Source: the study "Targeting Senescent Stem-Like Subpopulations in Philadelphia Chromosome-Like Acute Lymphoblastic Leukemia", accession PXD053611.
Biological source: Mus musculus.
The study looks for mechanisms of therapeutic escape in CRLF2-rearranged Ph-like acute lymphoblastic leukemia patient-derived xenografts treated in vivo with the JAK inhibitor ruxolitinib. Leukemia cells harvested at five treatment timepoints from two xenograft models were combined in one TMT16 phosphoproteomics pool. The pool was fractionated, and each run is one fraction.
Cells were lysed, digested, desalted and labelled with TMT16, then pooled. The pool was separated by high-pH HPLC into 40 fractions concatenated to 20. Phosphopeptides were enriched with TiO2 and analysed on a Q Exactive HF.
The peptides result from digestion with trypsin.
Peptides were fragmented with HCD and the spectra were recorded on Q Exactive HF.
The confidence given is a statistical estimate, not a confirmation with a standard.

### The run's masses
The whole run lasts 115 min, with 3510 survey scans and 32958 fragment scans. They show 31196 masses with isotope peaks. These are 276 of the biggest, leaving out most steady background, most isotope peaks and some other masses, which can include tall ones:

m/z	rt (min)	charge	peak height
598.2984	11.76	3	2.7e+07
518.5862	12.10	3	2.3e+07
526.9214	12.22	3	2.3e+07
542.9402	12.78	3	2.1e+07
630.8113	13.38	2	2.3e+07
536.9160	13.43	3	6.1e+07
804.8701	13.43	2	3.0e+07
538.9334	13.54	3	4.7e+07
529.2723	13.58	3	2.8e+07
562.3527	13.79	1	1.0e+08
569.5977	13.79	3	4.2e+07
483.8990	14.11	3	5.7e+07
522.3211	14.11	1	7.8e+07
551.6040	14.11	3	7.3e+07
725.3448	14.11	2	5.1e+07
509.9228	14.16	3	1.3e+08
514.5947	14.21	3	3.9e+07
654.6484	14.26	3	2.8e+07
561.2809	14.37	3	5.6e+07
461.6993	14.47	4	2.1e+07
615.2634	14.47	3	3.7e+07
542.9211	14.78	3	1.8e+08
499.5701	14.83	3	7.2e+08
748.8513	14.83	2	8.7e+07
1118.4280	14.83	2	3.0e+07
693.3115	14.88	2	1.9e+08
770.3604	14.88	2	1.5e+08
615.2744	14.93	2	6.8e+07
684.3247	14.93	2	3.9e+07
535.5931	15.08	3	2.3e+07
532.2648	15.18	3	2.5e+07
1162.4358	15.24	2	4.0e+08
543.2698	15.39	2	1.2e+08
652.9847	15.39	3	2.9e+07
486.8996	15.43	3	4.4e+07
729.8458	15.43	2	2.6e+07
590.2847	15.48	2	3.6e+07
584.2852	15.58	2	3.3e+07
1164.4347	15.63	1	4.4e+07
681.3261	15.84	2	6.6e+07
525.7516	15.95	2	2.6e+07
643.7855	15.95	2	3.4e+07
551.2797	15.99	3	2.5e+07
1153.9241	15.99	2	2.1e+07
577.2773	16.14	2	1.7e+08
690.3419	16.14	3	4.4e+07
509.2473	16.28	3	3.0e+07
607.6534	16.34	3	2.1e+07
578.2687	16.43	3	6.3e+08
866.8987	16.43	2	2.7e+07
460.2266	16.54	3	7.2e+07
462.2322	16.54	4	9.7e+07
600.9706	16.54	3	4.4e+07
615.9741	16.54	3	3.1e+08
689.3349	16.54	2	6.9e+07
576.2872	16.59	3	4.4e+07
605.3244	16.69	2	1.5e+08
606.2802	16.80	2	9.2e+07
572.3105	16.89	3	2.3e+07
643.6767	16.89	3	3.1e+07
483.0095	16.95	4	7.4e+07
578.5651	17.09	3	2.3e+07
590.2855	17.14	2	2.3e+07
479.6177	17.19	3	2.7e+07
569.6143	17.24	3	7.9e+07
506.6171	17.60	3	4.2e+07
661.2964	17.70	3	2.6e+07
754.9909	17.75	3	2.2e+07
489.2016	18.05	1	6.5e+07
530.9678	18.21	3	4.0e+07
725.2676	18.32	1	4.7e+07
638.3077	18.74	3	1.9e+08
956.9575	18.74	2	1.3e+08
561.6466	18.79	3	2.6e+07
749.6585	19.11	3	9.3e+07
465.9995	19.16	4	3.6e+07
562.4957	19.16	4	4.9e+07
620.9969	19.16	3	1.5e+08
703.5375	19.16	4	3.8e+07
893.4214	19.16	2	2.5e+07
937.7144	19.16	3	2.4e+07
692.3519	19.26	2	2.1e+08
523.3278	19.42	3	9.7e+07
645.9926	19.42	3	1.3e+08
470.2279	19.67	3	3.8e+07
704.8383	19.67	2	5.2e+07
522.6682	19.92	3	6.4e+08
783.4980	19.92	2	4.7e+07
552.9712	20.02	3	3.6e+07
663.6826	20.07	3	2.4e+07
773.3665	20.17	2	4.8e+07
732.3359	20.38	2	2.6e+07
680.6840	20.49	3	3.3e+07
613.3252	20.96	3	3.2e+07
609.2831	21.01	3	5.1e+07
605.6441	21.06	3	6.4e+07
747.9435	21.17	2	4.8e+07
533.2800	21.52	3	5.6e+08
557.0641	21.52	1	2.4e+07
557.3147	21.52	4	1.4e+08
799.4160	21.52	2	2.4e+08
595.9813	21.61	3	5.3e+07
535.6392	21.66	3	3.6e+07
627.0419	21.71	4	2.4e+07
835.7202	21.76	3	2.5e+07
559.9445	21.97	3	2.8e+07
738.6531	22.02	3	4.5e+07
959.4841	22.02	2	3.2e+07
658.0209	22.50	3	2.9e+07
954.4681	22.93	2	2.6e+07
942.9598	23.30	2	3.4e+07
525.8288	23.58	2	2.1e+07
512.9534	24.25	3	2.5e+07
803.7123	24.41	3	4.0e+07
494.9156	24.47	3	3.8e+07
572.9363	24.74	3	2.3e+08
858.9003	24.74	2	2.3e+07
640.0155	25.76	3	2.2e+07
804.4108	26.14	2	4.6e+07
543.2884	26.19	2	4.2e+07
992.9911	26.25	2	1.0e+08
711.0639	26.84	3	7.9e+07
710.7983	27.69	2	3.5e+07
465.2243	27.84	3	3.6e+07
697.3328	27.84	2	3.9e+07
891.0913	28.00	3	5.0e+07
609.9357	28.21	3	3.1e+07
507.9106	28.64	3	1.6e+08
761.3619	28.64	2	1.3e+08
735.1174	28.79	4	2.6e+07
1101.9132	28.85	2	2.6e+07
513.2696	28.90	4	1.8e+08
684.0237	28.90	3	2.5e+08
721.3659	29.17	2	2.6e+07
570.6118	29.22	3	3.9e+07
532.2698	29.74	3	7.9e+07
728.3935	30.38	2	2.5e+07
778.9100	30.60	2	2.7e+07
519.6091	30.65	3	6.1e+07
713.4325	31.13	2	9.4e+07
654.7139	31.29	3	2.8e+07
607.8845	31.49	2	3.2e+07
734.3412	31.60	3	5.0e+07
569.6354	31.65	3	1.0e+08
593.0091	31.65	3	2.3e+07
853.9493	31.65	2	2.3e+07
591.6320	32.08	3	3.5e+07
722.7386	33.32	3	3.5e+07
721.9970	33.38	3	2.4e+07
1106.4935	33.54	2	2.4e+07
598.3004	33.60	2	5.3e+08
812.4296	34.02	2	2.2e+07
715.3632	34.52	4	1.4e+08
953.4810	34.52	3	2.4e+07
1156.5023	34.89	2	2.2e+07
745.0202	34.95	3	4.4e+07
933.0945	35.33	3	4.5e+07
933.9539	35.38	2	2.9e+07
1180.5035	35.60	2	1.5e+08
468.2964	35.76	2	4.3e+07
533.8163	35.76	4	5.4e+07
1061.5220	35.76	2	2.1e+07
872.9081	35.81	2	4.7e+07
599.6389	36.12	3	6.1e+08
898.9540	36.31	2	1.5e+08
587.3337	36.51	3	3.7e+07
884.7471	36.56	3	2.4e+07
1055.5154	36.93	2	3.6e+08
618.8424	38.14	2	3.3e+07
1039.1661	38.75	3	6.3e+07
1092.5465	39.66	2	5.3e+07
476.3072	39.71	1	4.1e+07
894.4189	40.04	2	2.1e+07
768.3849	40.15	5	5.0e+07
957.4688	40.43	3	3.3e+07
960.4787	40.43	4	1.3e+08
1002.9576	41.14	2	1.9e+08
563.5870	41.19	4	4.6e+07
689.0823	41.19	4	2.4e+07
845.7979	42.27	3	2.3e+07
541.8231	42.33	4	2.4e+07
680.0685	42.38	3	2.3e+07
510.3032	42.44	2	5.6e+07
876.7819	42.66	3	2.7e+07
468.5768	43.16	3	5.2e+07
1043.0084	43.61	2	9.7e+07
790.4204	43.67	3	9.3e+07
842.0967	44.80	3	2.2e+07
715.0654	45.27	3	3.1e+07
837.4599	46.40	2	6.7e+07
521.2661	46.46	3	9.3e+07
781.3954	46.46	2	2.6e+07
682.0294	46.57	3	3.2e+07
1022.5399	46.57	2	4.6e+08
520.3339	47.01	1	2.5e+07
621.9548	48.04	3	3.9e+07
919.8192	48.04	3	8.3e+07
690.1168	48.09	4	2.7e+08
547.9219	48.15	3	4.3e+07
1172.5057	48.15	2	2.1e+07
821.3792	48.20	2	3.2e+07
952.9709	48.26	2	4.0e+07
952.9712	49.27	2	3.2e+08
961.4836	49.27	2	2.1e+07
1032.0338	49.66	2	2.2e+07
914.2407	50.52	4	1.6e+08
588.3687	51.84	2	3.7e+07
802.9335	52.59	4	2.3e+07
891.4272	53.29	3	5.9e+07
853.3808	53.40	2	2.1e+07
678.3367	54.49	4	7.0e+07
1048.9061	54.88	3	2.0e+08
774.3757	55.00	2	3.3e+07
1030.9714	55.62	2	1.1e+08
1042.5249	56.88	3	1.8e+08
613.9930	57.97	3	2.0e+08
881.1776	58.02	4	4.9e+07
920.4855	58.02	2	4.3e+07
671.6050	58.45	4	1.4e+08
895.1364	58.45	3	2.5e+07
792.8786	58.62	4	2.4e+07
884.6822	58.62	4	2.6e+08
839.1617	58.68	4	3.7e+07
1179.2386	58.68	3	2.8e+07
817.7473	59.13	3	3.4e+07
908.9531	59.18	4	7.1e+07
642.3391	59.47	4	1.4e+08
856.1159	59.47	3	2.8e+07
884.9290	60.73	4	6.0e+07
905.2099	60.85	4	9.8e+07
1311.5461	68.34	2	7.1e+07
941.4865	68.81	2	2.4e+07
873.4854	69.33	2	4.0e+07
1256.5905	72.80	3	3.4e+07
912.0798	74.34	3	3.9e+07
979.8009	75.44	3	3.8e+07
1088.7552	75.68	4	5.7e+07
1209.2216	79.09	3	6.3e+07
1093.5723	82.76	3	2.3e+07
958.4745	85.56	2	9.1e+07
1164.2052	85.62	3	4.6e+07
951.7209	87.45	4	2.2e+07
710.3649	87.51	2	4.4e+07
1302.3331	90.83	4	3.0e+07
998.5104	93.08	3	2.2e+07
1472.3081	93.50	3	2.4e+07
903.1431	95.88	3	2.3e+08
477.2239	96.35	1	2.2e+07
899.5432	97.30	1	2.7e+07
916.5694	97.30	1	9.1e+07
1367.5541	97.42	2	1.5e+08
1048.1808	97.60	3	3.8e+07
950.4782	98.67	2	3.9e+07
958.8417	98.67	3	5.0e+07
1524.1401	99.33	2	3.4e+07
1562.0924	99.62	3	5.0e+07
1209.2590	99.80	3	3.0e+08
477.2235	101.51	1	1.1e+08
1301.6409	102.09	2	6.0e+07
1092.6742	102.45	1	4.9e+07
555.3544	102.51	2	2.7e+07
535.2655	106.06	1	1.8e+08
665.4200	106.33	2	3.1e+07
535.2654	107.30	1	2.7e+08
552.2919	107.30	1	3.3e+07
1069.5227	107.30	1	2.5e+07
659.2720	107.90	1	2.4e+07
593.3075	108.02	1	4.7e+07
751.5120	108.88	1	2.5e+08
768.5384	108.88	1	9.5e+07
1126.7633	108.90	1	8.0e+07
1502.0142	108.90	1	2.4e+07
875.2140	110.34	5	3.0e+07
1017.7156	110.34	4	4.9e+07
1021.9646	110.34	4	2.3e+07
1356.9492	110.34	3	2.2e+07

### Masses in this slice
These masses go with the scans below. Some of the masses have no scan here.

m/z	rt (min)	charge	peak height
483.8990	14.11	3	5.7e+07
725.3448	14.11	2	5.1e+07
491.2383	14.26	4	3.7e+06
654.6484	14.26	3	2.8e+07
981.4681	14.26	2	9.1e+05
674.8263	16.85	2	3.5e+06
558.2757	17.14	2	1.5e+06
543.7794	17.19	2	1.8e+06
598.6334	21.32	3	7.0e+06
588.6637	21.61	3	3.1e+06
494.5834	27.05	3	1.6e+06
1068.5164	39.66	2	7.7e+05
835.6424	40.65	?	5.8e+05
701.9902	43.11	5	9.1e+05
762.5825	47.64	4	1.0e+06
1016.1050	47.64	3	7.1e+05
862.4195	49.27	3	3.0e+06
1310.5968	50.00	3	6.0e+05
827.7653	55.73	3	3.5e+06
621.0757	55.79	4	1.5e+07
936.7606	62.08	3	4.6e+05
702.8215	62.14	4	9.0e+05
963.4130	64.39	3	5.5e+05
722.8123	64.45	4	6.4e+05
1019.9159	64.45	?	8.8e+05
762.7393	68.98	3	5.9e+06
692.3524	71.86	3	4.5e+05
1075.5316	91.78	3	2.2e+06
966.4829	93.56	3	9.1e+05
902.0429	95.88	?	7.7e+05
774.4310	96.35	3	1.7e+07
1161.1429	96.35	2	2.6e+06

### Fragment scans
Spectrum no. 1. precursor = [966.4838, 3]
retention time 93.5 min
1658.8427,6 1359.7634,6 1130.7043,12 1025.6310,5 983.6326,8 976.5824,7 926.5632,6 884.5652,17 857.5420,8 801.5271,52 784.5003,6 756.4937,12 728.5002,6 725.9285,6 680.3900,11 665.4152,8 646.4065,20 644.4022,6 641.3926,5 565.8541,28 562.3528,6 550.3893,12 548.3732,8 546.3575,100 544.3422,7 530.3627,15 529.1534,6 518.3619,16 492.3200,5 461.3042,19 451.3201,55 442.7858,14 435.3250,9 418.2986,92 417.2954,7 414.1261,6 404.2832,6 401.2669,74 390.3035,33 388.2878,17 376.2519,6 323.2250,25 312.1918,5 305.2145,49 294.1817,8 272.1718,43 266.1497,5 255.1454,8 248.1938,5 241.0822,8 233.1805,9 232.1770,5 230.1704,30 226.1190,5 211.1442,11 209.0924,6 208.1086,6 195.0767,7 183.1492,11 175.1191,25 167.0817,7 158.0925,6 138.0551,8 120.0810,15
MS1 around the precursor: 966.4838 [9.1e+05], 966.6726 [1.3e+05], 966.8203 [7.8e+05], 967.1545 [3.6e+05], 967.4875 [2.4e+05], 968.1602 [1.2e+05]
Candidates:
1) (tmtpro)-LQPLTS(ph)VDSDNDFVT(ph)PK(tmtpro)PR (0.55)
2) (tmtpro)-LQPLTSVDS(ph)DNDFVT(ph)PK(tmtpro)PR (0.40)
Too few site-determining ions to place the modification firmly.
Matched peaks (best match): 175.12 is y1, 272.17 is y2, 801.53 is y4, 401.27 is y4^2, 418.30 is b1, 546.36 is b2, 756.49 is b4, 857.54 is b5, 158.09 is y1-17, 255.15 is y2-17, 784.50 is y4-17, 884.57 is y5-98, 442.79 is y5-98^2, 983.63 is y6-98, 492.32 is y6-98^2, 1130.70 is y7-98, 565.85 is y7-98^2, 1359.76 is y9-98, 680.39 is y9-98^2, 926.56 is b6-98, 1025.63 is b7-98, 390.30 is a1, 518.36 is a2, 728.50 is a4, 183.15 is int(PL-28), 211.14 is int(PL), 226.12 is int(QP), 294.18 is int(PLT-18), 312.19 is int(PLT), 530.36 is int(PK(tmtpro)), 120.08 is F immonium, 305.21 is cleaved tag

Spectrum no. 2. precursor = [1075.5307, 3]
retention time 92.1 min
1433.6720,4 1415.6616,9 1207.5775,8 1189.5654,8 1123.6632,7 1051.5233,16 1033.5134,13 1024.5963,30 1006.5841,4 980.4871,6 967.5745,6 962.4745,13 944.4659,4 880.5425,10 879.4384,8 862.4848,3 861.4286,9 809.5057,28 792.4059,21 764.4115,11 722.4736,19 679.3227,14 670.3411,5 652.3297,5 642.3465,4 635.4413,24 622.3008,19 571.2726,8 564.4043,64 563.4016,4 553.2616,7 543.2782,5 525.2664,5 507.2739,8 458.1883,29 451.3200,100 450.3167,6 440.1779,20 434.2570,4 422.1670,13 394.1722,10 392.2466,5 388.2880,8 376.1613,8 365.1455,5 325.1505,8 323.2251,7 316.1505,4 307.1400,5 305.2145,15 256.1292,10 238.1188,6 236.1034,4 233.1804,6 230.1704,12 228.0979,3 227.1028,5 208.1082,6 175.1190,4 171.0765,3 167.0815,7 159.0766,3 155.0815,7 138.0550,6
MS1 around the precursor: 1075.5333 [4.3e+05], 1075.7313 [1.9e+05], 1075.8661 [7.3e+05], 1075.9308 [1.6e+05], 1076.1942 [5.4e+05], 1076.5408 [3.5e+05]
Candidates:
1) (tmtpro)-SDDGLSTASS(ph)PEPGTSDLVGSASSALK(tmtpro) (0.80)
2) (tmtpro)-SDDGLSTAS(ph)SPEPGTSDLVGSASSALK(tmtpro) (0.10)
Too few site-determining ions to place the modification firmly.
Matched peaks (best match): 451.32 is y1, 564.40 is y2, 635.44 is y3, 722.47 is y4, 809.51 is y5, 880.54 is y6, 967.57 is y7, 1024.60 is y8, 1123.66 is y9, 392.25 is b1, 507.27 is b2, 622.30 is b3, 679.32 is b4, 792.41 is b5, 879.44 is b6, 980.49 is b7, 1051.52 is b8, 1006.58 is y8-18, 861.43 is b6-18, 962.47 is b7-18, 1033.51 is b8-18, 1207.58 is b10-98, 1433.67 is b12-98, 764.41 is a5, 155.08 is int(PG), 159.08 is int(AS), 227.10 is int(PE), 238.12 is int(PGT-18), 256.13 is int(PGT), 316.15 is int(SDL), 458.19 is int(PGTSD), 571.27 is int(PGTSDL), 305.21 is cleaved tag

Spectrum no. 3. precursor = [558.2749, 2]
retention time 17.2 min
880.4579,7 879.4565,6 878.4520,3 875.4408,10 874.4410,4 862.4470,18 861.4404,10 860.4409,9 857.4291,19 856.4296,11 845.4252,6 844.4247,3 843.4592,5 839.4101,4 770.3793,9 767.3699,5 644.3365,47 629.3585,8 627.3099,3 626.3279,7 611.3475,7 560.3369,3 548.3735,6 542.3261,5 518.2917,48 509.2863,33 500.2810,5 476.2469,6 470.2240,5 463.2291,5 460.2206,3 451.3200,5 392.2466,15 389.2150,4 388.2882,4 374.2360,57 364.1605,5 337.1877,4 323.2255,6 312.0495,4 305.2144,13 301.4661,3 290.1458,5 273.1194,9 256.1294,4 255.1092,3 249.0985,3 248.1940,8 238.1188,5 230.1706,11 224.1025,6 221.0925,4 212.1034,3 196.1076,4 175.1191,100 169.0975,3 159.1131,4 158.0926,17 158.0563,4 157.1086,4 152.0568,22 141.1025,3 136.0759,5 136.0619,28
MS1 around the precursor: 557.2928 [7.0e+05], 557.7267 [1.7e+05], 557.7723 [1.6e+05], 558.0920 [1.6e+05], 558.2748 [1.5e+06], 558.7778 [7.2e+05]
Candidates:
1) (tmtpro)-S(ph)PASVDR (0.95)
Matched peaks: 175.12 is y1, 290.15 is y2, 389.22 is y3, 476.25 is y4, 644.34 is y6, 157.11 is y1-18, 158.09 is y1-17, 273.12 is y2-17, 626.33 is y6-18, 627.31 is y6-17, 542.33 is b3-98, 629.36 is b4-98, 843.46 is b6-98, 509.29 is p-98^2, 238.12 is int(PAS-18), 256.13 is int(PAS), 470.22 is int(PASVD), 305.21 is cleaved tag

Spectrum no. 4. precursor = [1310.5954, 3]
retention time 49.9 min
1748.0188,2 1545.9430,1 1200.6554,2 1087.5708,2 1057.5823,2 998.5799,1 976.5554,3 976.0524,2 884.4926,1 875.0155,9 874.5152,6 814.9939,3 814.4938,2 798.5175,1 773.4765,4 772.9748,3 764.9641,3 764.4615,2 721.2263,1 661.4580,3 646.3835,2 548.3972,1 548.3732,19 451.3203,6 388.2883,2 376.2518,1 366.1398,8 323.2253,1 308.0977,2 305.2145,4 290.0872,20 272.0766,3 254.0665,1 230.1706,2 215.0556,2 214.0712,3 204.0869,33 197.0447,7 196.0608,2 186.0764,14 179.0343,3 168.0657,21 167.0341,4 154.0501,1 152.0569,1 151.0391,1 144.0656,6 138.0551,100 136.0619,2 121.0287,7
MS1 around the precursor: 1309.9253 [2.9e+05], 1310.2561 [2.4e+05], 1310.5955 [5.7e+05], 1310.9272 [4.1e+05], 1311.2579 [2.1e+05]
Candidates:
1) (tmtpro)-NNLTHLPK(tmtpro) with an N-glycan of about 2385 Da, composition not settled (0.90)
Matched peaks: 451.32 is y1, 548.37 is y2, 661.46 is y3, 798.52 is y4, 646.38 is b3, 884.49 is b5, 138.06 is oxonium HexNAc fragment, 144.07 is oxonium HexNAc fragment, 168.07 is oxonium HexNAc-2H2O, 186.08 is oxonium HexNAc-H2O, 204.09 is oxonium HexNAc, 366.14 is oxonium HexHexNAc, 772.97 is Y0^2, 874.52 is Y1^2, 976.05 is Y2^2, 1748.02 is Y1, 305.21 is cleaved tag, 773.48 is Y0^2+i, 875.02 is Y1^2+i, 976.56 is Y2^2+i

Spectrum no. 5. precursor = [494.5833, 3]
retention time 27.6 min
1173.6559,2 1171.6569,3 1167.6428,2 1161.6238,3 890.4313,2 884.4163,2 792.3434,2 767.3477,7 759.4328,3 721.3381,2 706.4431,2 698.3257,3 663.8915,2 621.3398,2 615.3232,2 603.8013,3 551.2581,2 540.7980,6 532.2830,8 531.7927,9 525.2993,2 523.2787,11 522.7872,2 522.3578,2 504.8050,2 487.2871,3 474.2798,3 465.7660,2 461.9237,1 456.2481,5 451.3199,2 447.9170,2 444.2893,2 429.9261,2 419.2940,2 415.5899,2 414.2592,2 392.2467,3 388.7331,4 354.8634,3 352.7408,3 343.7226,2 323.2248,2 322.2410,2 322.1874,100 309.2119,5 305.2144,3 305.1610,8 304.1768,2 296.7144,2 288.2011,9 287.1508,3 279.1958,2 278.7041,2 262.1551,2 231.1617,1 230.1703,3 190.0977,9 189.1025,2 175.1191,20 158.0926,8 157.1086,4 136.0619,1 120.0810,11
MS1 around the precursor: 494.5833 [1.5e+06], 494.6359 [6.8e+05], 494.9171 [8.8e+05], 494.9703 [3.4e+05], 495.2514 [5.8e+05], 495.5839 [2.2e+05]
Candidates:
1) (tmtpro)-RRS(ph)FNDFR (0.99)
Matched peaks: 175.12 is y1, 322.19 is y2, 551.26 is y4, 698.33 is y5, 231.16 is b1^2, 309.21 is b2^2, 157.11 is y1-18, 158.09 is y1-17, 304.18 is y2-18, 305.16 is y2-17, 767.35 is y6-98, 343.72 is b3-98^2, 474.28 is b5-98^2, 531.79 is b6-98^2, 461.92 is p-98^3, 120.08 is F immonium, 305.21 is cleaved tag

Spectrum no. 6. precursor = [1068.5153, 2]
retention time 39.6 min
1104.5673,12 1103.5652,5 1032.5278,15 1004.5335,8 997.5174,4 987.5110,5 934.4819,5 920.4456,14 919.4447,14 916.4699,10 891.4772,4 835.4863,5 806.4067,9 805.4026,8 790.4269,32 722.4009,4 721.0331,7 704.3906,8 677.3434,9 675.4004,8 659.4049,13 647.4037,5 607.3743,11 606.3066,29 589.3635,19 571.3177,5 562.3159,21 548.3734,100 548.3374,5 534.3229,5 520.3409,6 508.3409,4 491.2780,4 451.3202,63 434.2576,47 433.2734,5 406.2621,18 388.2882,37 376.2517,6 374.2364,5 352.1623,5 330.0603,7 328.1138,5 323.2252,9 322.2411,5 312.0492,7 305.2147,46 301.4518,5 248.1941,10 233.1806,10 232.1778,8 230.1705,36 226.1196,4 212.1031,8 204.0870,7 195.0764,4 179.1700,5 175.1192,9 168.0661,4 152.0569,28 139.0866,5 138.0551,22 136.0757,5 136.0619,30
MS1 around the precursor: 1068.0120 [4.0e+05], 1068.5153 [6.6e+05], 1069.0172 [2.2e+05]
Candidates:
1) (tmtpro)-EGDAQNLAPDDSS(ph)K(tmtpro) isolated at M+1 (0.85)
2) (tmtpro)-EGDAQNLAPDDS(ph)SK(tmtpro) isolated at M+1 (0.10)
Too few site-determining ions to place the modification firmly.
Matched peaks (best match): 451.32 is y1, 434.26 is b1, 491.28 is b2, 606.31 is b3, 677.34 is b4, 805.40 is b5, 919.44 is b6, 1032.53 is b7, 1103.57 is b8, 520.34 is y2-98, 607.37 is y3-98, 722.40 is y4-98, 934.48 is y6-98, 406.26 is a1, 1004.53 is a7, 328.11 is int(PDD), 305.21 is cleaved tag, 806.41 is b5+i, 920.45 is b6+i, 1104.57 is b8+i

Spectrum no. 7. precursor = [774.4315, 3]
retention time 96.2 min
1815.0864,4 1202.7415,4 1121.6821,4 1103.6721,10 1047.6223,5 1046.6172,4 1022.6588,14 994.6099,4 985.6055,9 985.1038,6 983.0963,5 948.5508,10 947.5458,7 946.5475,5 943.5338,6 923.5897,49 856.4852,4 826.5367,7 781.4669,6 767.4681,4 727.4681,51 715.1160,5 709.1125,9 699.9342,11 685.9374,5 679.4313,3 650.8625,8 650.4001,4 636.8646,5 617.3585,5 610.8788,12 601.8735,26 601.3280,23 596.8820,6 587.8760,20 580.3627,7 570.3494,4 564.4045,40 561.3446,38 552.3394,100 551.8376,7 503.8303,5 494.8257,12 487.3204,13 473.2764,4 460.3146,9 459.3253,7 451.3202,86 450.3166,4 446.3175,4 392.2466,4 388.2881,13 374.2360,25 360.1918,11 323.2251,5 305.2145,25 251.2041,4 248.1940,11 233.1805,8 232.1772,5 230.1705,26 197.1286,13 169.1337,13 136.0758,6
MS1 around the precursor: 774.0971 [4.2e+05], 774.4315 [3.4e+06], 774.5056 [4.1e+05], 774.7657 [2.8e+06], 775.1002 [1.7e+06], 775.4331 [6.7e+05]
Candidates:
1) (tmtpro)-S(ph)IK(tmtpro)S(ph)DVPVYLK(tmtpro) (0.99)
Matched peaks: 451.32 is y1, 564.40 is y2, 727.47 is y3, 826.54 is y4, 923.59 is y5, 1022.66 is y6, 617.36 is y10^3, 487.32 is b2-98, 460.31 is b3-98^2, 601.33 is b5-98^2, 650.86 is b6-98^2, 360.19 is int(PVY), 473.28 is int(PVYL), 136.08 is Y immonium, 305.21 is cleaved tag

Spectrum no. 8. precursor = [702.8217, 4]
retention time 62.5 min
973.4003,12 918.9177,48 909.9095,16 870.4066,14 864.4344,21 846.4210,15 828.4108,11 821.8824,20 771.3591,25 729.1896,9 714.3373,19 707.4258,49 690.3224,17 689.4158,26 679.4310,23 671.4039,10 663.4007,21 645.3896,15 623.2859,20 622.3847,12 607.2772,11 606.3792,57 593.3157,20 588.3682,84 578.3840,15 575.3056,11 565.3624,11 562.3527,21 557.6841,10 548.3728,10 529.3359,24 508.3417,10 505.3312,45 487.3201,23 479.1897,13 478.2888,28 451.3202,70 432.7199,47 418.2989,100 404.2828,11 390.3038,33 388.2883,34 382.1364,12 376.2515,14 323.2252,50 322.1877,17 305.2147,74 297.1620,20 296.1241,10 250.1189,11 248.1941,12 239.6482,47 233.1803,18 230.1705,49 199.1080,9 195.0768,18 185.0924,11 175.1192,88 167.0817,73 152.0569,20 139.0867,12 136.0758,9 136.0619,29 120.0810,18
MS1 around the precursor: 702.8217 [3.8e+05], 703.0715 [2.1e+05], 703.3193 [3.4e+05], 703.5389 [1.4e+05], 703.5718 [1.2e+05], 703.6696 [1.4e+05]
Candidates:
1) (tmtpro)-LSTTPS(ph)PTNS(ph)LHEDGVDDFRR (0.95)
Matched peaks: 175.12 is y1, 478.29 is y3, 239.65 is y3^2, 593.32 is y4, 297.16 is y4^2, 864.43 is y7, 432.72 is y7^2, 623.29 is y10^2, 418.30 is b1, 505.33 is b2, 606.38 is b3, 707.43 is b4, 575.31 is y4-18, 846.42 is y7-18, 714.34 is y12-98^2, 771.36 is y13-98^2, 821.88 is y14-98^2, 870.41 is y15-98^2, 487.32 is b2-18, 588.37 is b3-18, 689.42 is b4-18, 390.30 is a1, 578.38 is a3, 679.43 is a4, 199.11 is int(TP), 382.14 is int(HED), 120.08 is F immonium, 305.21 is cleaved tag

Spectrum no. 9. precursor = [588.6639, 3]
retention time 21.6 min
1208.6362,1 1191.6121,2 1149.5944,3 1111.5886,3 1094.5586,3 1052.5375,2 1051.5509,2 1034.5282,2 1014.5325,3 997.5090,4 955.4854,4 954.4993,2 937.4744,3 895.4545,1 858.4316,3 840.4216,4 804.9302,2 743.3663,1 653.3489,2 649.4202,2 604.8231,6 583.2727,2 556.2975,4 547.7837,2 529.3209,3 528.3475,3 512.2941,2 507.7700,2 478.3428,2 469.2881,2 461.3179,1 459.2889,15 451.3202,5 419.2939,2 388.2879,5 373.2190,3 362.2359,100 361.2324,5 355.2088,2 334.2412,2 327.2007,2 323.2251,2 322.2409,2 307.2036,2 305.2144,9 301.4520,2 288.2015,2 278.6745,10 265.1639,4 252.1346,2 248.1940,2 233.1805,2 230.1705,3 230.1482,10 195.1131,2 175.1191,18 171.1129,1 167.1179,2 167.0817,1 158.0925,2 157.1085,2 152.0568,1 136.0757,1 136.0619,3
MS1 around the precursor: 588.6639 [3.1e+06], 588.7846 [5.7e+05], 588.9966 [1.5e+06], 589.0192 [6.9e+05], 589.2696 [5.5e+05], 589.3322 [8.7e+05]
Candidates:
1) (tmtpro)-GPPPPPTASEPTRR (0.99)
Matched peaks: 175.12 is y1, 529.32 is y4, 265.16 is y4^2, 1014.53 is y9, 507.77 is y9^2, 1111.59 is y10, 556.30 is y10^2, 1208.64 is y11, 604.82 is y11^2, 653.35 is y12^2, 362.24 is b1, 459.29 is b2, 157.11 is y1-18, 158.09 is y1-17, 512.29 is y4-17, 997.51 is y9-17, 1094.56 is y10-17, 547.78 is y10-17^2, 1191.61 is y11-17, 334.24 is a1, 528.35 is a3, 167.12 is int(PP-28), 195.11 is int(PP), 355.21 is int(PTR), 583.27 is int(PPTASE), 305.21 is cleaved tag

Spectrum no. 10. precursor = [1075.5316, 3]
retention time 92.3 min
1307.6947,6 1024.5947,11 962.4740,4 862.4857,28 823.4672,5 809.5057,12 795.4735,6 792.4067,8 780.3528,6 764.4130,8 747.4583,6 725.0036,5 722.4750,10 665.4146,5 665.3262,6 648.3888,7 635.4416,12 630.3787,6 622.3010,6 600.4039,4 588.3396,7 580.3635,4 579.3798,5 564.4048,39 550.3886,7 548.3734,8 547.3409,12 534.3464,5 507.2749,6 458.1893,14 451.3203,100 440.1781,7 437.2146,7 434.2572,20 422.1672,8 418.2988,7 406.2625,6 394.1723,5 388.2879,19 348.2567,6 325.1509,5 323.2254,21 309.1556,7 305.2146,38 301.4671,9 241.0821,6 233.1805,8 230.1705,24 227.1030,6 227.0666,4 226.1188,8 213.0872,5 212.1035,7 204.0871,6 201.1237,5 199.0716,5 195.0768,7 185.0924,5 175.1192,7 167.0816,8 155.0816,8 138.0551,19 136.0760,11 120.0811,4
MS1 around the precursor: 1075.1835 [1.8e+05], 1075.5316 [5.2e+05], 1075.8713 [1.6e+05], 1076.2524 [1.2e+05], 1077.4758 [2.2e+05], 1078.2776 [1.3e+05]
Candidates:
1) (tmtpro)-SDDGLS(ph)TASSPEPGTSDLVGSASSALK(tmtpro) (0.40)
2) (tmtpro)-SDDGLSTASS(ph)PEPGTSDLVGSASSALK(tmtpro) (0.20)
3) (tmtpro)-SDDGLST(ph)ASSPEPGTSDLVGSASSALK(tmtpro) (0.10)
4) (tmtpro)-SDDGLSTAS(ph)SPEPGTSDLVGSASSALK(tmtpro) (0.10)
Too few site-determining ions to place the modification firmly.
Matched peaks (best match): 451.32 is y1, 564.40 is y2, 635.44 is y3, 722.48 is y4, 809.51 is y5, 1024.59 is y8, 507.27 is b2, 622.30 is b3, 792.41 is b5, 962.47 is b7-98, 764.41 is a5, 458.19 is int(PGTSD), 305.21 is cleaved tag

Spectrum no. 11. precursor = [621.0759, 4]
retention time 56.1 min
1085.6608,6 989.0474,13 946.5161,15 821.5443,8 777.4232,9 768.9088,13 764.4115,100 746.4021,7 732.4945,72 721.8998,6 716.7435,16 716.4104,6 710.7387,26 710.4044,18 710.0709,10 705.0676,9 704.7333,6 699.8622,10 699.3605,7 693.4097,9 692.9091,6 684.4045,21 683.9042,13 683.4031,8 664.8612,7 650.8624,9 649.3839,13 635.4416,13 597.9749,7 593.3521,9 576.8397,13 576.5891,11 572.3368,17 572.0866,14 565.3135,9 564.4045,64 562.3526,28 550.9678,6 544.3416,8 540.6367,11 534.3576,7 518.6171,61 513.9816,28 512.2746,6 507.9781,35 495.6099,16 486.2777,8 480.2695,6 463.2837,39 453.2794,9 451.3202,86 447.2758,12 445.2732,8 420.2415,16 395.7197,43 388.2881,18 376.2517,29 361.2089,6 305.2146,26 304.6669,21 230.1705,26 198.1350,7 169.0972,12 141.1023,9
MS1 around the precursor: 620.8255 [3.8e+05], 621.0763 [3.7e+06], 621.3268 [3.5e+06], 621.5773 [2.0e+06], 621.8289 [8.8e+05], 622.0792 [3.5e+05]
Candidates:
1) (tmtpro)-ASVSDLS(ph)PRERS(ph)PALK(tmtpro) (0.99)
Matched peaks: 451.32 is y1, 564.40 is y2, 635.44 is y3, 732.49 is y4, 376.25 is b1, 463.28 is b2, 562.35 is b3, 649.38 is b4, 764.41 is b5, 445.27 is b2-18, 544.34 is b3-18, 746.40 is b5-18, 946.52 is b7-98, 664.86 is b10-98^2, 534.36 is a3, 141.10 is int(PA-28), 169.10 is int(PA), 305.21 is cleaved tag

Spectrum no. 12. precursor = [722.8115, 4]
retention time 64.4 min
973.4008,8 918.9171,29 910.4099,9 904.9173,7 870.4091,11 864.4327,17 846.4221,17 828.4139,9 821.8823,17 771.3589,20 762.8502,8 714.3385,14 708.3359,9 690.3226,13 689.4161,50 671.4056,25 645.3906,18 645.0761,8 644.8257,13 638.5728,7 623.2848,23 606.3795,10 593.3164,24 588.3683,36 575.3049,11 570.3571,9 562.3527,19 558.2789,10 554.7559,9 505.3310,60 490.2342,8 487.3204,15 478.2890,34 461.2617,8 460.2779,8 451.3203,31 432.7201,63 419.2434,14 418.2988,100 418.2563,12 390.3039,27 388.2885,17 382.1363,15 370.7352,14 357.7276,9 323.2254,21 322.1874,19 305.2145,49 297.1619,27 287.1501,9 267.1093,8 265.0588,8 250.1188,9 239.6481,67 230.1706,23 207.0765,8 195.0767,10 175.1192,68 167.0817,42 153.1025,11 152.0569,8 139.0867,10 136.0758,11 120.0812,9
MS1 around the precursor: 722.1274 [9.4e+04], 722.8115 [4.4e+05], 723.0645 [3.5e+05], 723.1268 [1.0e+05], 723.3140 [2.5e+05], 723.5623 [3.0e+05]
Compared with scan 8, this peptide measures about 79.96 Da heavier. Shared peaks include that scan's y1, y3, y3^2, y4, y4^2, y7, y7^2 and y10^2.
Candidates:
1) (tmtpro)-LSTT(ph)PS(ph)PTNS(ph)LHEDGVDDFRR (0.95)
Matched peaks: 175.12 is y1, 478.29 is y3, 239.65 is y3^2, 593.32 is y4, 297.16 is y4^2, 864.43 is y7, 432.72 is y7^2, 490.23 is y8^2, 554.76 is y9^2, 623.28 is y10^2, 418.30 is b1, 505.33 is b2, 606.38 is b3, 460.28 is y3-18, 461.26 is y3-17, 575.30 is y4-18, 846.42 is y7-18, 714.34 is y12-98^2, 771.36 is y13-98^2, 821.88 is y14-98^2, 870.41 is y15-98^2, 487.32 is b2-18, 588.37 is b3-18, 689.42 is b4-98, 390.30 is a1, 265.06 is int(PS(ph)), 267.11 is int(HE), 382.14 is int(HED), 120.08 is F immonium, 305.21 is cleaved tag

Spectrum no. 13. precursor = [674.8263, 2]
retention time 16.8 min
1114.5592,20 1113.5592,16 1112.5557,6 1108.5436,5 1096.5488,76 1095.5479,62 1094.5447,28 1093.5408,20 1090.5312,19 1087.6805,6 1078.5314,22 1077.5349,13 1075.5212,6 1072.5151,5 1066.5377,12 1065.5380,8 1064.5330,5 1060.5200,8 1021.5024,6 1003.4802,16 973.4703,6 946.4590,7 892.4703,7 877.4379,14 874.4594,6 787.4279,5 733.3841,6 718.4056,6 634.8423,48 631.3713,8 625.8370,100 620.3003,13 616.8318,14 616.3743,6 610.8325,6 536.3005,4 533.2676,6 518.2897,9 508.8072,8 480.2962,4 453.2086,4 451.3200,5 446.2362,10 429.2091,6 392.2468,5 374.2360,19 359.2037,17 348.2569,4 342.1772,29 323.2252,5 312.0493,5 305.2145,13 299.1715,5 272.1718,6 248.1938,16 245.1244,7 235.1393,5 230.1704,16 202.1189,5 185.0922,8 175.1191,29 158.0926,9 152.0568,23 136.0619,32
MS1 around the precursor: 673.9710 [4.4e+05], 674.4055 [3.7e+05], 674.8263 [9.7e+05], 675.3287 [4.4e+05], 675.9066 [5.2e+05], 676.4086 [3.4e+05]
Candidates:
1) (tmtpro)-S(ph)GSISSSPSR (0.80)
2) (tmtpro)-SGS(ph)ISSSPSR (0.15)
Too few site-determining ions to place the modification firmly.
Matched peaks (best match): 175.12 is y1, 359.20 is y3, 446.24 is y4, 533.27 is y5, 620.30 is y6, 733.38 is y7, 877.44 is y9, 158.09 is y1-17, 245.12 is y2-17, 342.18 is y3-17, 429.21 is y4-17, 518.29 is b3-98, 631.37 is b4-98, 718.41 is b5-98, 892.47 is b7-98, 625.84 is p-98^2, 305.21 is cleaved tag

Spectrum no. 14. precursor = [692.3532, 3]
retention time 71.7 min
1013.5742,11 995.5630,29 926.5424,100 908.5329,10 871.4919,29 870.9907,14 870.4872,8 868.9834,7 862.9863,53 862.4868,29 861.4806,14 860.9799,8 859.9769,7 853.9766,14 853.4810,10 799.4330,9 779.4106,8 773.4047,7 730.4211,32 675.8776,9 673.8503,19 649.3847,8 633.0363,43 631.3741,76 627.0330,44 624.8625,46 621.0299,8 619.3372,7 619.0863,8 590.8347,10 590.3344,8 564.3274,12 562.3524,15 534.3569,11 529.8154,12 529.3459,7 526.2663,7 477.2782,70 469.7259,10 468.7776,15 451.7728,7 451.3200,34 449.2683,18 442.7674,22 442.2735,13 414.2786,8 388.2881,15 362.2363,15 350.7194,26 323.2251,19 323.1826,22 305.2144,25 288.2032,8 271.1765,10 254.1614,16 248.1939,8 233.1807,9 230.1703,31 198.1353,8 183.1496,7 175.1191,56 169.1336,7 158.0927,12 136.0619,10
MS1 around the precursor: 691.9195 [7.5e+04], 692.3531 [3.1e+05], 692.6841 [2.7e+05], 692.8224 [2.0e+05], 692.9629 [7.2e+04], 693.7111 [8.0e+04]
Candidates:
1) (tmtpro)-GSLS(ph)PRS(ph)PVSNLQLR (0.99)
Matched peaks: 175.12 is y1, 288.20 is y2, 529.35 is y4, 730.42 is y6, 926.54 is y8, 673.85 is y11^2, 362.24 is b1, 449.27 is b2, 562.35 is b3, 158.09 is y1-17, 271.18 is y2-17, 908.53 is y8-18, 995.56 is y9-98, 624.86 is y11-98^2, 631.37 is b4-98, 442.77 is b6-98^2, 526.27 is b7-98^2, 534.36 is a3, 305.21 is cleaved tag

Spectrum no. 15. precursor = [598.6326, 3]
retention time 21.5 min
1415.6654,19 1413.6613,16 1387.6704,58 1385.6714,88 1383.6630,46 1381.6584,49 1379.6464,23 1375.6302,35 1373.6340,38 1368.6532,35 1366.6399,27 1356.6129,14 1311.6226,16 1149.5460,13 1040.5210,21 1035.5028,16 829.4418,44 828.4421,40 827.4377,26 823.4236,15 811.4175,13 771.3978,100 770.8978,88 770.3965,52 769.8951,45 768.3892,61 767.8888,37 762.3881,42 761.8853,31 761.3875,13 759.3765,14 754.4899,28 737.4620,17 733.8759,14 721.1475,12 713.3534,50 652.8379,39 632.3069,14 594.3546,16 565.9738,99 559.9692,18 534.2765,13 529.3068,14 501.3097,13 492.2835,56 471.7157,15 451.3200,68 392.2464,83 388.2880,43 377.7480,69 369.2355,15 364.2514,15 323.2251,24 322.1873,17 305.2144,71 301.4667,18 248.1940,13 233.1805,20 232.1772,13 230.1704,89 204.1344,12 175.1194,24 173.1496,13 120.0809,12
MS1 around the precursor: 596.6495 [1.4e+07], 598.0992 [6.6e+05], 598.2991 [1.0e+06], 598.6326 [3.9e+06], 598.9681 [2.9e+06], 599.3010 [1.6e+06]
Candidates:
1) (tmtpro)-SHS(ph)DNDRFK(tmtpro) (0.98)
Matched peaks: 451.32 is y1, 754.49 is y3, 377.75 is y3^2, 492.28 is y5^2, 392.25 is b1, 529.31 is b2, 737.46 is y3-17, 369.24 is y3-17^2, 652.84 is y8-98^2, 713.35 is b4-98, 471.72 is b6-98^2, 364.25 is a1, 501.31 is a2, 565.97 is p-98^3, 120.08 is F immonium, 305.21 is cleaved tag

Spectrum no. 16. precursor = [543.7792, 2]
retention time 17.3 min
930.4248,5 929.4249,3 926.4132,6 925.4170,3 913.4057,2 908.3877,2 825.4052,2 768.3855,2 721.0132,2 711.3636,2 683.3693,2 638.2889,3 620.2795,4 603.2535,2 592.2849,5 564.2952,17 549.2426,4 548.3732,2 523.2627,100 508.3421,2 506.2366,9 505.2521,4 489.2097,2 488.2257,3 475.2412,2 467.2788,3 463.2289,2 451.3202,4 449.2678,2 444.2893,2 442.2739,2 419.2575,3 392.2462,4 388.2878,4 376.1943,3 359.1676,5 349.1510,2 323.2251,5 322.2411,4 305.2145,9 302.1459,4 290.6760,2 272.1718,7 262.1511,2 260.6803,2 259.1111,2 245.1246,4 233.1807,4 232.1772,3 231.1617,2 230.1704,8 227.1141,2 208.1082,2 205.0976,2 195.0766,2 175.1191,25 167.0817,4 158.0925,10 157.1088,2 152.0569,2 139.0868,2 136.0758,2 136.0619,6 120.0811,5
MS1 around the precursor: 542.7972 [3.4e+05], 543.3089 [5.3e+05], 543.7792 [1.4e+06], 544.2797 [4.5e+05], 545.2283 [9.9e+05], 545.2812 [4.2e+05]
Candidates:
1) (tmtpro)-SGN(deam)FGGSR (0.99)
Matched peaks: 175.12 is y1, 262.15 is y2, 376.19 is y4, 523.26 is y5, 638.29 is y6, 392.25 is b1, 449.27 is b2, 564.30 is b3, 711.36 is b4, 768.39 is b5, 825.41 is b6, 157.11 is y1-18, 158.09 is y1-17, 245.12 is y2-17, 302.15 is y3-17, 359.17 is y4-17, 505.25 is y5-18, 506.24 is y5-17, 620.28 is y6-18, 683.37 is a4, 205.10 is int(FG), 349.15 is int(FGGS), 120.08 is F immonium, 305.21 is cleaved tag

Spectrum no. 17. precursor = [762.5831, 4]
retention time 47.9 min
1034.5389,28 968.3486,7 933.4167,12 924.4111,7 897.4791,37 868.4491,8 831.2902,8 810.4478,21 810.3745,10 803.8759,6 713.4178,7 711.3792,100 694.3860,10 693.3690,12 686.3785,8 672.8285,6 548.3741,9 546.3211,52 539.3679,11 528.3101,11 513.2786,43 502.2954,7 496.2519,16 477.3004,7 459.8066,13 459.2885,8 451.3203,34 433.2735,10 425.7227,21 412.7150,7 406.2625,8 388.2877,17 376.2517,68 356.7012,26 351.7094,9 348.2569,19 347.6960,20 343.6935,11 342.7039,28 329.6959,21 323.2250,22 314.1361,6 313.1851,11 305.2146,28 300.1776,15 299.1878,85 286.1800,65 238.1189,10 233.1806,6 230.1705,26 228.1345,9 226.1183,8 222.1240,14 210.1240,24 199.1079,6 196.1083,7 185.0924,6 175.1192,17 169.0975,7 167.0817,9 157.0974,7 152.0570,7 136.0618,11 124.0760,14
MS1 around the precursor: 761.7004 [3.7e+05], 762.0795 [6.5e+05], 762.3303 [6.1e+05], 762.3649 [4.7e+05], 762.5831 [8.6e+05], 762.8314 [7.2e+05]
Candidates:
1) (tmtpro)-ATS(ph)PS(ph)SSVSGDFDDGHHSVPTPGPSR isolated at M+2 (0.35)
2) (tmtpro)-ATS(ph)PSSS(ph)VSGDFDDGHHSVPTPGPSR isolated at M+2 (0.20)
3) (tmtpro)-ATS(ph)PSS(ph)SVSGDFDDGHHSVPTPGPSR isolated at M+2 (0.15)
4) (tmtpro)-ATS(ph)PSSSVS(ph)GDFDDGHHSVPTPGPSR isolated at M+2 (0.15)
Too few site-determining ions to place the modification firmly.
Matched peaks (best match): 175.12 is y1, 513.28 is y5, 711.38 is y7, 810.45 is y8, 897.48 is y9, 1034.54 is y10, 376.25 is b1, 477.30 is b2, 496.25 is y5-17, 693.37 is y7-18, 459.29 is b2-18, 546.32 is b3-98, 810.37 is b5-98, 348.26 is a1, 305.21 is cleaved tag

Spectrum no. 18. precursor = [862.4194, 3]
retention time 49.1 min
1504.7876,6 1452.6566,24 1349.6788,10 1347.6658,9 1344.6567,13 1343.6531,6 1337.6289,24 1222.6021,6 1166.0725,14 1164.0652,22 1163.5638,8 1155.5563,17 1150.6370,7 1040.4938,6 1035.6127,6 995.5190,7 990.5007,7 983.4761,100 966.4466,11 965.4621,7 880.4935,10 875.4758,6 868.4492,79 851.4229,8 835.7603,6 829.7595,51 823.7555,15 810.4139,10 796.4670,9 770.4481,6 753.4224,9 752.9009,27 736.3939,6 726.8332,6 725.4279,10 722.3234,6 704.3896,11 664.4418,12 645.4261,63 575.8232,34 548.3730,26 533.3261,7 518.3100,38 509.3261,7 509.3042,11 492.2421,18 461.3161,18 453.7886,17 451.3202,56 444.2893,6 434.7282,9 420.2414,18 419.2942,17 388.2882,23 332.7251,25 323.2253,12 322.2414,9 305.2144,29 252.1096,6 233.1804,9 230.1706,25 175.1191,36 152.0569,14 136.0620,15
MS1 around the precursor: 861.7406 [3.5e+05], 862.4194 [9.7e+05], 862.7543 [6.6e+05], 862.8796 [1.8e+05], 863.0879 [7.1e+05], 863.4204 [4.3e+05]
Candidates:
1) (tmtpro)-RYEDDGIS(ph)DDEIEGK(tmtpro)R (0.99)
Matched peaks: 175.12 is y1, 664.44 is y3, 332.73 is y3^2, 453.79 is y5^2, 1035.61 is y6, 518.31 is y6^2, 1150.64 is y7, 575.82 is y7^2, 461.32 is b1, 753.42 is b3, 868.45 is b4, 434.73 is b4^2, 983.48 is b5, 492.24 is b5^2, 1040.49 is b6, 509.30 is y6-18^2, 1504.79 is y11-98, 752.90 is y11-98^2, 810.41 is y12-98^2, 736.39 is b3-17, 851.42 is b4-17, 965.46 is b5-18, 966.45 is b5-17, 1222.60 is b8-98, 1337.63 is b9-98, 1452.66 is b10-98, 726.83 is b10-98^2, 725.43 is a3, 829.76 is p-98^3, 305.21 is cleaved tag

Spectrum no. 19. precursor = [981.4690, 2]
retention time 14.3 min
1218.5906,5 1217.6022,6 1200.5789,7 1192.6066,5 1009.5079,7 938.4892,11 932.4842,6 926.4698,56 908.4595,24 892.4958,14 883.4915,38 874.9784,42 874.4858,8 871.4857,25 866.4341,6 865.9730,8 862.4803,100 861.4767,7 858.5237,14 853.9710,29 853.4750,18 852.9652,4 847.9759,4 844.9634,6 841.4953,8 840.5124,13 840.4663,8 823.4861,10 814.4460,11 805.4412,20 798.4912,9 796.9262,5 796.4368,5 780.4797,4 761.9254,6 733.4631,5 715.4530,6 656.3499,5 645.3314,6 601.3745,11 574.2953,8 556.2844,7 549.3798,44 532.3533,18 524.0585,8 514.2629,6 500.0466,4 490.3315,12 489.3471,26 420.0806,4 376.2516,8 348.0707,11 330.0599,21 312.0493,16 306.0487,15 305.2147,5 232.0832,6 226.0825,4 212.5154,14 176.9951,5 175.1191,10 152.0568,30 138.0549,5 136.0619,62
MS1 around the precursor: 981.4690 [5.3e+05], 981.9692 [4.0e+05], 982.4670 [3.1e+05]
Candidates:
1) (tmtpro)-ARS(ph)RT(ph)PPSAPSQSR (0.85)
2) (tmtpro)-ARS(ph)RTPPS(ph)APSQSR (0.10)
Too few site-determining ions to place the modification firmly.
Matched peaks (best match): 175.12 is y1, 574.30 is y5, 645.33 is y6, 926.47 is y9, 376.25 is b1, 532.35 is b2, 556.28 is y5-18, 908.46 is y9-18, 1009.51 is y10-98, 601.37 is b3-98, 938.49 is b5-98, 932.48 is p-98^2, 305.21 is cleaved tag

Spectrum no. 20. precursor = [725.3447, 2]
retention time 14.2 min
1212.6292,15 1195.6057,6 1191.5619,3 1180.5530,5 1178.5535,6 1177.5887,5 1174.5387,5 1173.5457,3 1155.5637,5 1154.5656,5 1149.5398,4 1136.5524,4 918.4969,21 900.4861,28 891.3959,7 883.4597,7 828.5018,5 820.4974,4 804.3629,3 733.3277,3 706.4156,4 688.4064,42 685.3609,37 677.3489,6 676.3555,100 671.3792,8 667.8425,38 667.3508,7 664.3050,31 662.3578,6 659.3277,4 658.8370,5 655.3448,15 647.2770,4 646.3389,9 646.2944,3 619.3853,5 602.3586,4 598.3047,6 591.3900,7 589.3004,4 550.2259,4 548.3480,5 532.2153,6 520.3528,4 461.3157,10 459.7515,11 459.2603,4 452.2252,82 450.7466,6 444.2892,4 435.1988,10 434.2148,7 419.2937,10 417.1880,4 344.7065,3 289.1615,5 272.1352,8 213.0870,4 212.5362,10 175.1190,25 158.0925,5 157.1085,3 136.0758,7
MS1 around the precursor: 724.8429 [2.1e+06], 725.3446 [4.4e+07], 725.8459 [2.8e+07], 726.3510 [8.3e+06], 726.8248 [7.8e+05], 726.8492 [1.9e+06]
Candidates:
1) (tmtpro)-RSAS(ph)PDYNR (0.99)
Matched peaks: 175.12 is y1, 289.16 is y2, 452.23 is y3, 664.31 is y5, 461.32 is b1, 548.35 is b2, 619.39 is b3, 157.11 is y1-18, 158.09 is y1-17, 272.14 is y2-17, 434.21 is y3-18, 435.20 is y3-17, 550.23 is y4-17, 646.29 is y5-18, 647.28 is y5-17, 733.33 is y6-98, 804.36 is y7-98, 891.40 is y8-98, 602.36 is b3-17, 688.41 is b4-98, 344.71 is b4-98^2, 900.49 is b6-98, 450.75 is b6-98^2, 1177.59 is b8-98, 589.30 is b8-98^2, 520.35 is a2, 591.39 is a3, 676.36 is p-98^2, 213.09 is int(PD), 136.08 is Y immonium

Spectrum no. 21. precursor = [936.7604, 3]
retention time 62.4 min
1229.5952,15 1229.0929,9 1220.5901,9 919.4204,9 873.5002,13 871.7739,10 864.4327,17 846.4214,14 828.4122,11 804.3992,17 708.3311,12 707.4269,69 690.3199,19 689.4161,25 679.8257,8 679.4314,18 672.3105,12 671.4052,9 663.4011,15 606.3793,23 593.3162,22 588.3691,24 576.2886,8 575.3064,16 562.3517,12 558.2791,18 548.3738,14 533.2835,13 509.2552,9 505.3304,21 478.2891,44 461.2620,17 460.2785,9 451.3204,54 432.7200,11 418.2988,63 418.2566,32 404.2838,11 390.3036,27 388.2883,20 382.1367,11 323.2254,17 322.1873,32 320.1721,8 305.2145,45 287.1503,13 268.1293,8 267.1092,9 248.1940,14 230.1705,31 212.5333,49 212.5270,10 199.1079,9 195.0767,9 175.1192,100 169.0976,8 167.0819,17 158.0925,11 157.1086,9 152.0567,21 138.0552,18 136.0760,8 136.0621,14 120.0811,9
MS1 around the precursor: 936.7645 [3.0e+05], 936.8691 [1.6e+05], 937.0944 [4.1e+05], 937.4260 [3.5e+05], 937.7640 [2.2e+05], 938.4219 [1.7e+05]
Same neutral mass as scan 8, at another charge and at about the same time. The peaks in common include scan 8's b2, b3, b4, y1, y3, y4, y7 and y7^2.
Candidates:
1) (tmtpro)-LSTTPS(ph)PTNS(ph)LHEDGVDDFRR (0.85)
2) (tmtpro)-LSTTPS(ph)PT(ph)NSLHEDGVDDFRR (0.10)
3) (tmtpro)-LSTTPSPT(ph)NS(ph)LHEDGVDDFRR (0.05)
Too few site-determining ions to place the modification firmly.
Matched peaks (best match): 175.12 is y1, 478.29 is y3, 593.32 is y4, 864.43 is y7, 432.72 is y7^2, 679.83 is y11^2, 418.30 is b1, 505.33 is b2, 606.38 is b3, 707.43 is b4, 157.11 is y1-18, 158.09 is y1-17, 460.28 is y3-18, 461.26 is y3-17, 575.31 is y4-18, 576.29 is y4-17, 846.42 is y7-18, 588.37 is b3-18, 689.42 is b4-18, 873.50 is b6-98, 390.30 is a1, 679.43 is a4, 199.11 is int(TP), 267.11 is int(HE), 382.14 is int(HED), 120.08 is F immonium, 305.21 is cleaved tag

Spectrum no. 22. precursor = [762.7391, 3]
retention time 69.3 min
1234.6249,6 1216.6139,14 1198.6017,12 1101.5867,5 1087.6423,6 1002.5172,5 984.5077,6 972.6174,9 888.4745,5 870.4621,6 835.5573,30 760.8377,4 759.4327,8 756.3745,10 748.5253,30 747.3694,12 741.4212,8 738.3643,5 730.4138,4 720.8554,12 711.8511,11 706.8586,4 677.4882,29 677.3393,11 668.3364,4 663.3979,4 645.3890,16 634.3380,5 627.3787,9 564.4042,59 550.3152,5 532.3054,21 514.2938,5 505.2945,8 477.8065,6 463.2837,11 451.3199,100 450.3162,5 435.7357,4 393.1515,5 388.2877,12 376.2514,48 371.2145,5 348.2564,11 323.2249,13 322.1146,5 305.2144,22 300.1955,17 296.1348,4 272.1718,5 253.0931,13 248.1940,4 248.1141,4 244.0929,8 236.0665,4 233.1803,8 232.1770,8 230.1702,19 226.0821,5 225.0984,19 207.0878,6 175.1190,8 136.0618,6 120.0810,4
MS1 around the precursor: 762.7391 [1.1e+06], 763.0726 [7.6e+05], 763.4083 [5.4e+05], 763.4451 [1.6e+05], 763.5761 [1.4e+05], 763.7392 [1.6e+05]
Candidates:
1) (tmtpro)-ASS(ph)LNENVDHSALLK(tmtpro) (0.98)
Matched peaks: 451.32 is y1, 564.40 is y2, 677.49 is y3, 748.53 is y4, 835.56 is y5, 972.62 is y6, 1087.64 is y7, 376.25 is b1, 463.28 is b2, 477.81 is y6-18^2, 532.31 is b3-98, 645.39 is b4-98, 759.43 is b5-98, 888.47 is b6-98, 1002.52 is b7-98, 1101.59 is b8-98, 1216.61 is b9-98, 677.34 is b10-98^2, 720.86 is b11-98^2, 760.84 is b11-18^2, 756.37 is b12-98^2, 348.26 is a1, 207.09 is int(HS-18), 225.10 is int(HS), 226.08 is int(NE-18), 244.09 is int(NE), 253.09 is int(DH), 296.13 is int(HSA), 305.21 is cleaved tag

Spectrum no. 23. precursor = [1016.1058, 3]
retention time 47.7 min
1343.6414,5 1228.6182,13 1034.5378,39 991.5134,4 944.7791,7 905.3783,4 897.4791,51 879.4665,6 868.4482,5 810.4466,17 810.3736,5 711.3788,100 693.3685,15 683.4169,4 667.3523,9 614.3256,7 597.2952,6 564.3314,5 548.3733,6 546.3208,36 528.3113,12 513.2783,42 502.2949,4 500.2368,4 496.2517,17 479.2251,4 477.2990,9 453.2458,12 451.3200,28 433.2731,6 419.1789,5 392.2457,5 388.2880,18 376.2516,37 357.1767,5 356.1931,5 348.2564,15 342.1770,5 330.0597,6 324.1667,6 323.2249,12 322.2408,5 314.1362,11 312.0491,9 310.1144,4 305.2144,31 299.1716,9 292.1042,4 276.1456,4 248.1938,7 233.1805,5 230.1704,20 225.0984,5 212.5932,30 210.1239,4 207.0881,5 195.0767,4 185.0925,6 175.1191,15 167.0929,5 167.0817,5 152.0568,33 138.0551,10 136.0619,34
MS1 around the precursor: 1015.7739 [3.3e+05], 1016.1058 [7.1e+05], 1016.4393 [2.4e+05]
Candidates:
1) (tmtpro)-ATS(ph)PS(ph)SSVSGDFDDGHHSVPTPGPSR isolated at M+1 (0.35)
2) (tmtpro)-ATS(ph)PSSS(ph)VSGDFDDGHHSVPTPGPSR isolated at M+1 (0.15)
3) (tmtpro)-ATS(ph)PSS(ph)SVSGDFDDGHHSVPTPGPSR isolated at M+1 (0.15)
4) (tmtpro)-ATS(ph)PSSSVS(ph)GDFDDGHHSVPTPGPSR isolated at M+1 (0.10)
Too few site-determining ions to place the modification firmly.
Matched peaks (best match): 175.12 is y1, 513.28 is y5, 614.33 is y6, 711.38 is y7, 356.19 is y7^2, 810.45 is y8, 897.48 is y9, 1034.54 is y10, 1228.62 is y12, 1343.64 is y13, 376.25 is b1, 477.30 is b2, 342.18 is y3-17, 496.25 is y5-17, 597.30 is y6-17, 693.37 is y7-18, 879.47 is y9-18, 546.32 is b3-98, 810.37 is b5-98, 348.26 is a1, 167.08 is int(PS-18), 185.09 is int(PS), 207.09 is int(HS-18), 225.10 is int(HS), 310.11 is int(DGH), 324.17 is int(HSV), 419.18 is int(GHHS), 305.21 is cleaved tag

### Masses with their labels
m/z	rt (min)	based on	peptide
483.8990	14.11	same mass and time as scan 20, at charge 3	(tmtpro)-RSAS(ph)PDYNR
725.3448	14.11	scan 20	(tmtpro)-RSAS(ph)PDYNR
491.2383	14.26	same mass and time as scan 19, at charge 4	(tmtpro)-ARS(ph)RT(ph)PPSAPSQSR (site uncertain)
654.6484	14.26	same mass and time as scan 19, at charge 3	(tmtpro)-ARS(ph)RT(ph)PPSAPSQSR (site uncertain)
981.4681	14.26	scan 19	(tmtpro)-ARS(ph)RT(ph)PPSAPSQSR (site uncertain)
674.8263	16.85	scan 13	(tmtpro)-S(ph)GSISSSPSR (site uncertain)
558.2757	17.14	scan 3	(tmtpro)-S(ph)PASVDR
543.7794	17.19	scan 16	(tmtpro)-SGN(deam)FGGSR
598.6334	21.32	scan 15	(tmtpro)-SHS(ph)DNDRFK(tmtpro)
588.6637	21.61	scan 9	(tmtpro)-GPPPPPTASEPTRR
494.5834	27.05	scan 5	(tmtpro)-RRS(ph)FNDFR
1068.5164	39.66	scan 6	(tmtpro)-EGDAQNLAPDDSS(ph)K(tmtpro) isolated at M+1 (site uncertain)
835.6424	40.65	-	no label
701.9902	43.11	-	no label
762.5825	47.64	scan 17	(tmtpro)-ATS(ph)PS(ph)SSVSGDFDDGHHSVPTPGPSR isolated at M+2 (site uncertain)
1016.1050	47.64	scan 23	(tmtpro)-ATS(ph)PS(ph)SSVSGDFDDGHHSVPTPGPSR isolated at M+1 (only a guess)
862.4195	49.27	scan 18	(tmtpro)-RYEDDGIS(ph)DDEIEGK(tmtpro)R
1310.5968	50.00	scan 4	(tmtpro)-NNLTHLPK(tmtpro) with an N-glycan of about 2385 Da, composition not settled
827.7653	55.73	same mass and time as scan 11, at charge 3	(tmtpro)-ASVSDLS(ph)PRERS(ph)PALK(tmtpro)
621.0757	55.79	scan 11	(tmtpro)-ASVSDLS(ph)PRERS(ph)PALK(tmtpro)
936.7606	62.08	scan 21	(tmtpro)-LSTTPS(ph)PTNS(ph)LHEDGVDDFRR (site uncertain)
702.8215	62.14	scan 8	(tmtpro)-LSTTPS(ph)PTNS(ph)LHEDGVDDFRR
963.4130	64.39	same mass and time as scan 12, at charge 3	(tmtpro)-LSTT(ph)PS(ph)PTNS(ph)LHEDGVDDFRR
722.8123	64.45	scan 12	(tmtpro)-LSTT(ph)PS(ph)PTNS(ph)LHEDGVDDFRR
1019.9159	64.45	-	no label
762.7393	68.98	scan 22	(tmtpro)-ASS(ph)LNENVDHSALLK(tmtpro)
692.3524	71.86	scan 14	(tmtpro)-GSLS(ph)PRS(ph)PVSNLQLR
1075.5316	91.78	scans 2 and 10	(tmtpro)-SDDGLSTASS(ph)PEPGTSDLVGSASSALK(tmtpro) (site uncertain)
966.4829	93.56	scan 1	(tmtpro)-LQPLTS(ph)VDSDNDFVT(ph)PK(tmtpro)PR (site uncertain)
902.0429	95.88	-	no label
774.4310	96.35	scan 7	(tmtpro)-S(ph)IK(tmtpro)S(ph)DVPVYLK(tmtpro)
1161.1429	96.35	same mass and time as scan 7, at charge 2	(tmtpro)-S(ph)IK(tmtpro)S(ph)DVPVYLK(tmtpro)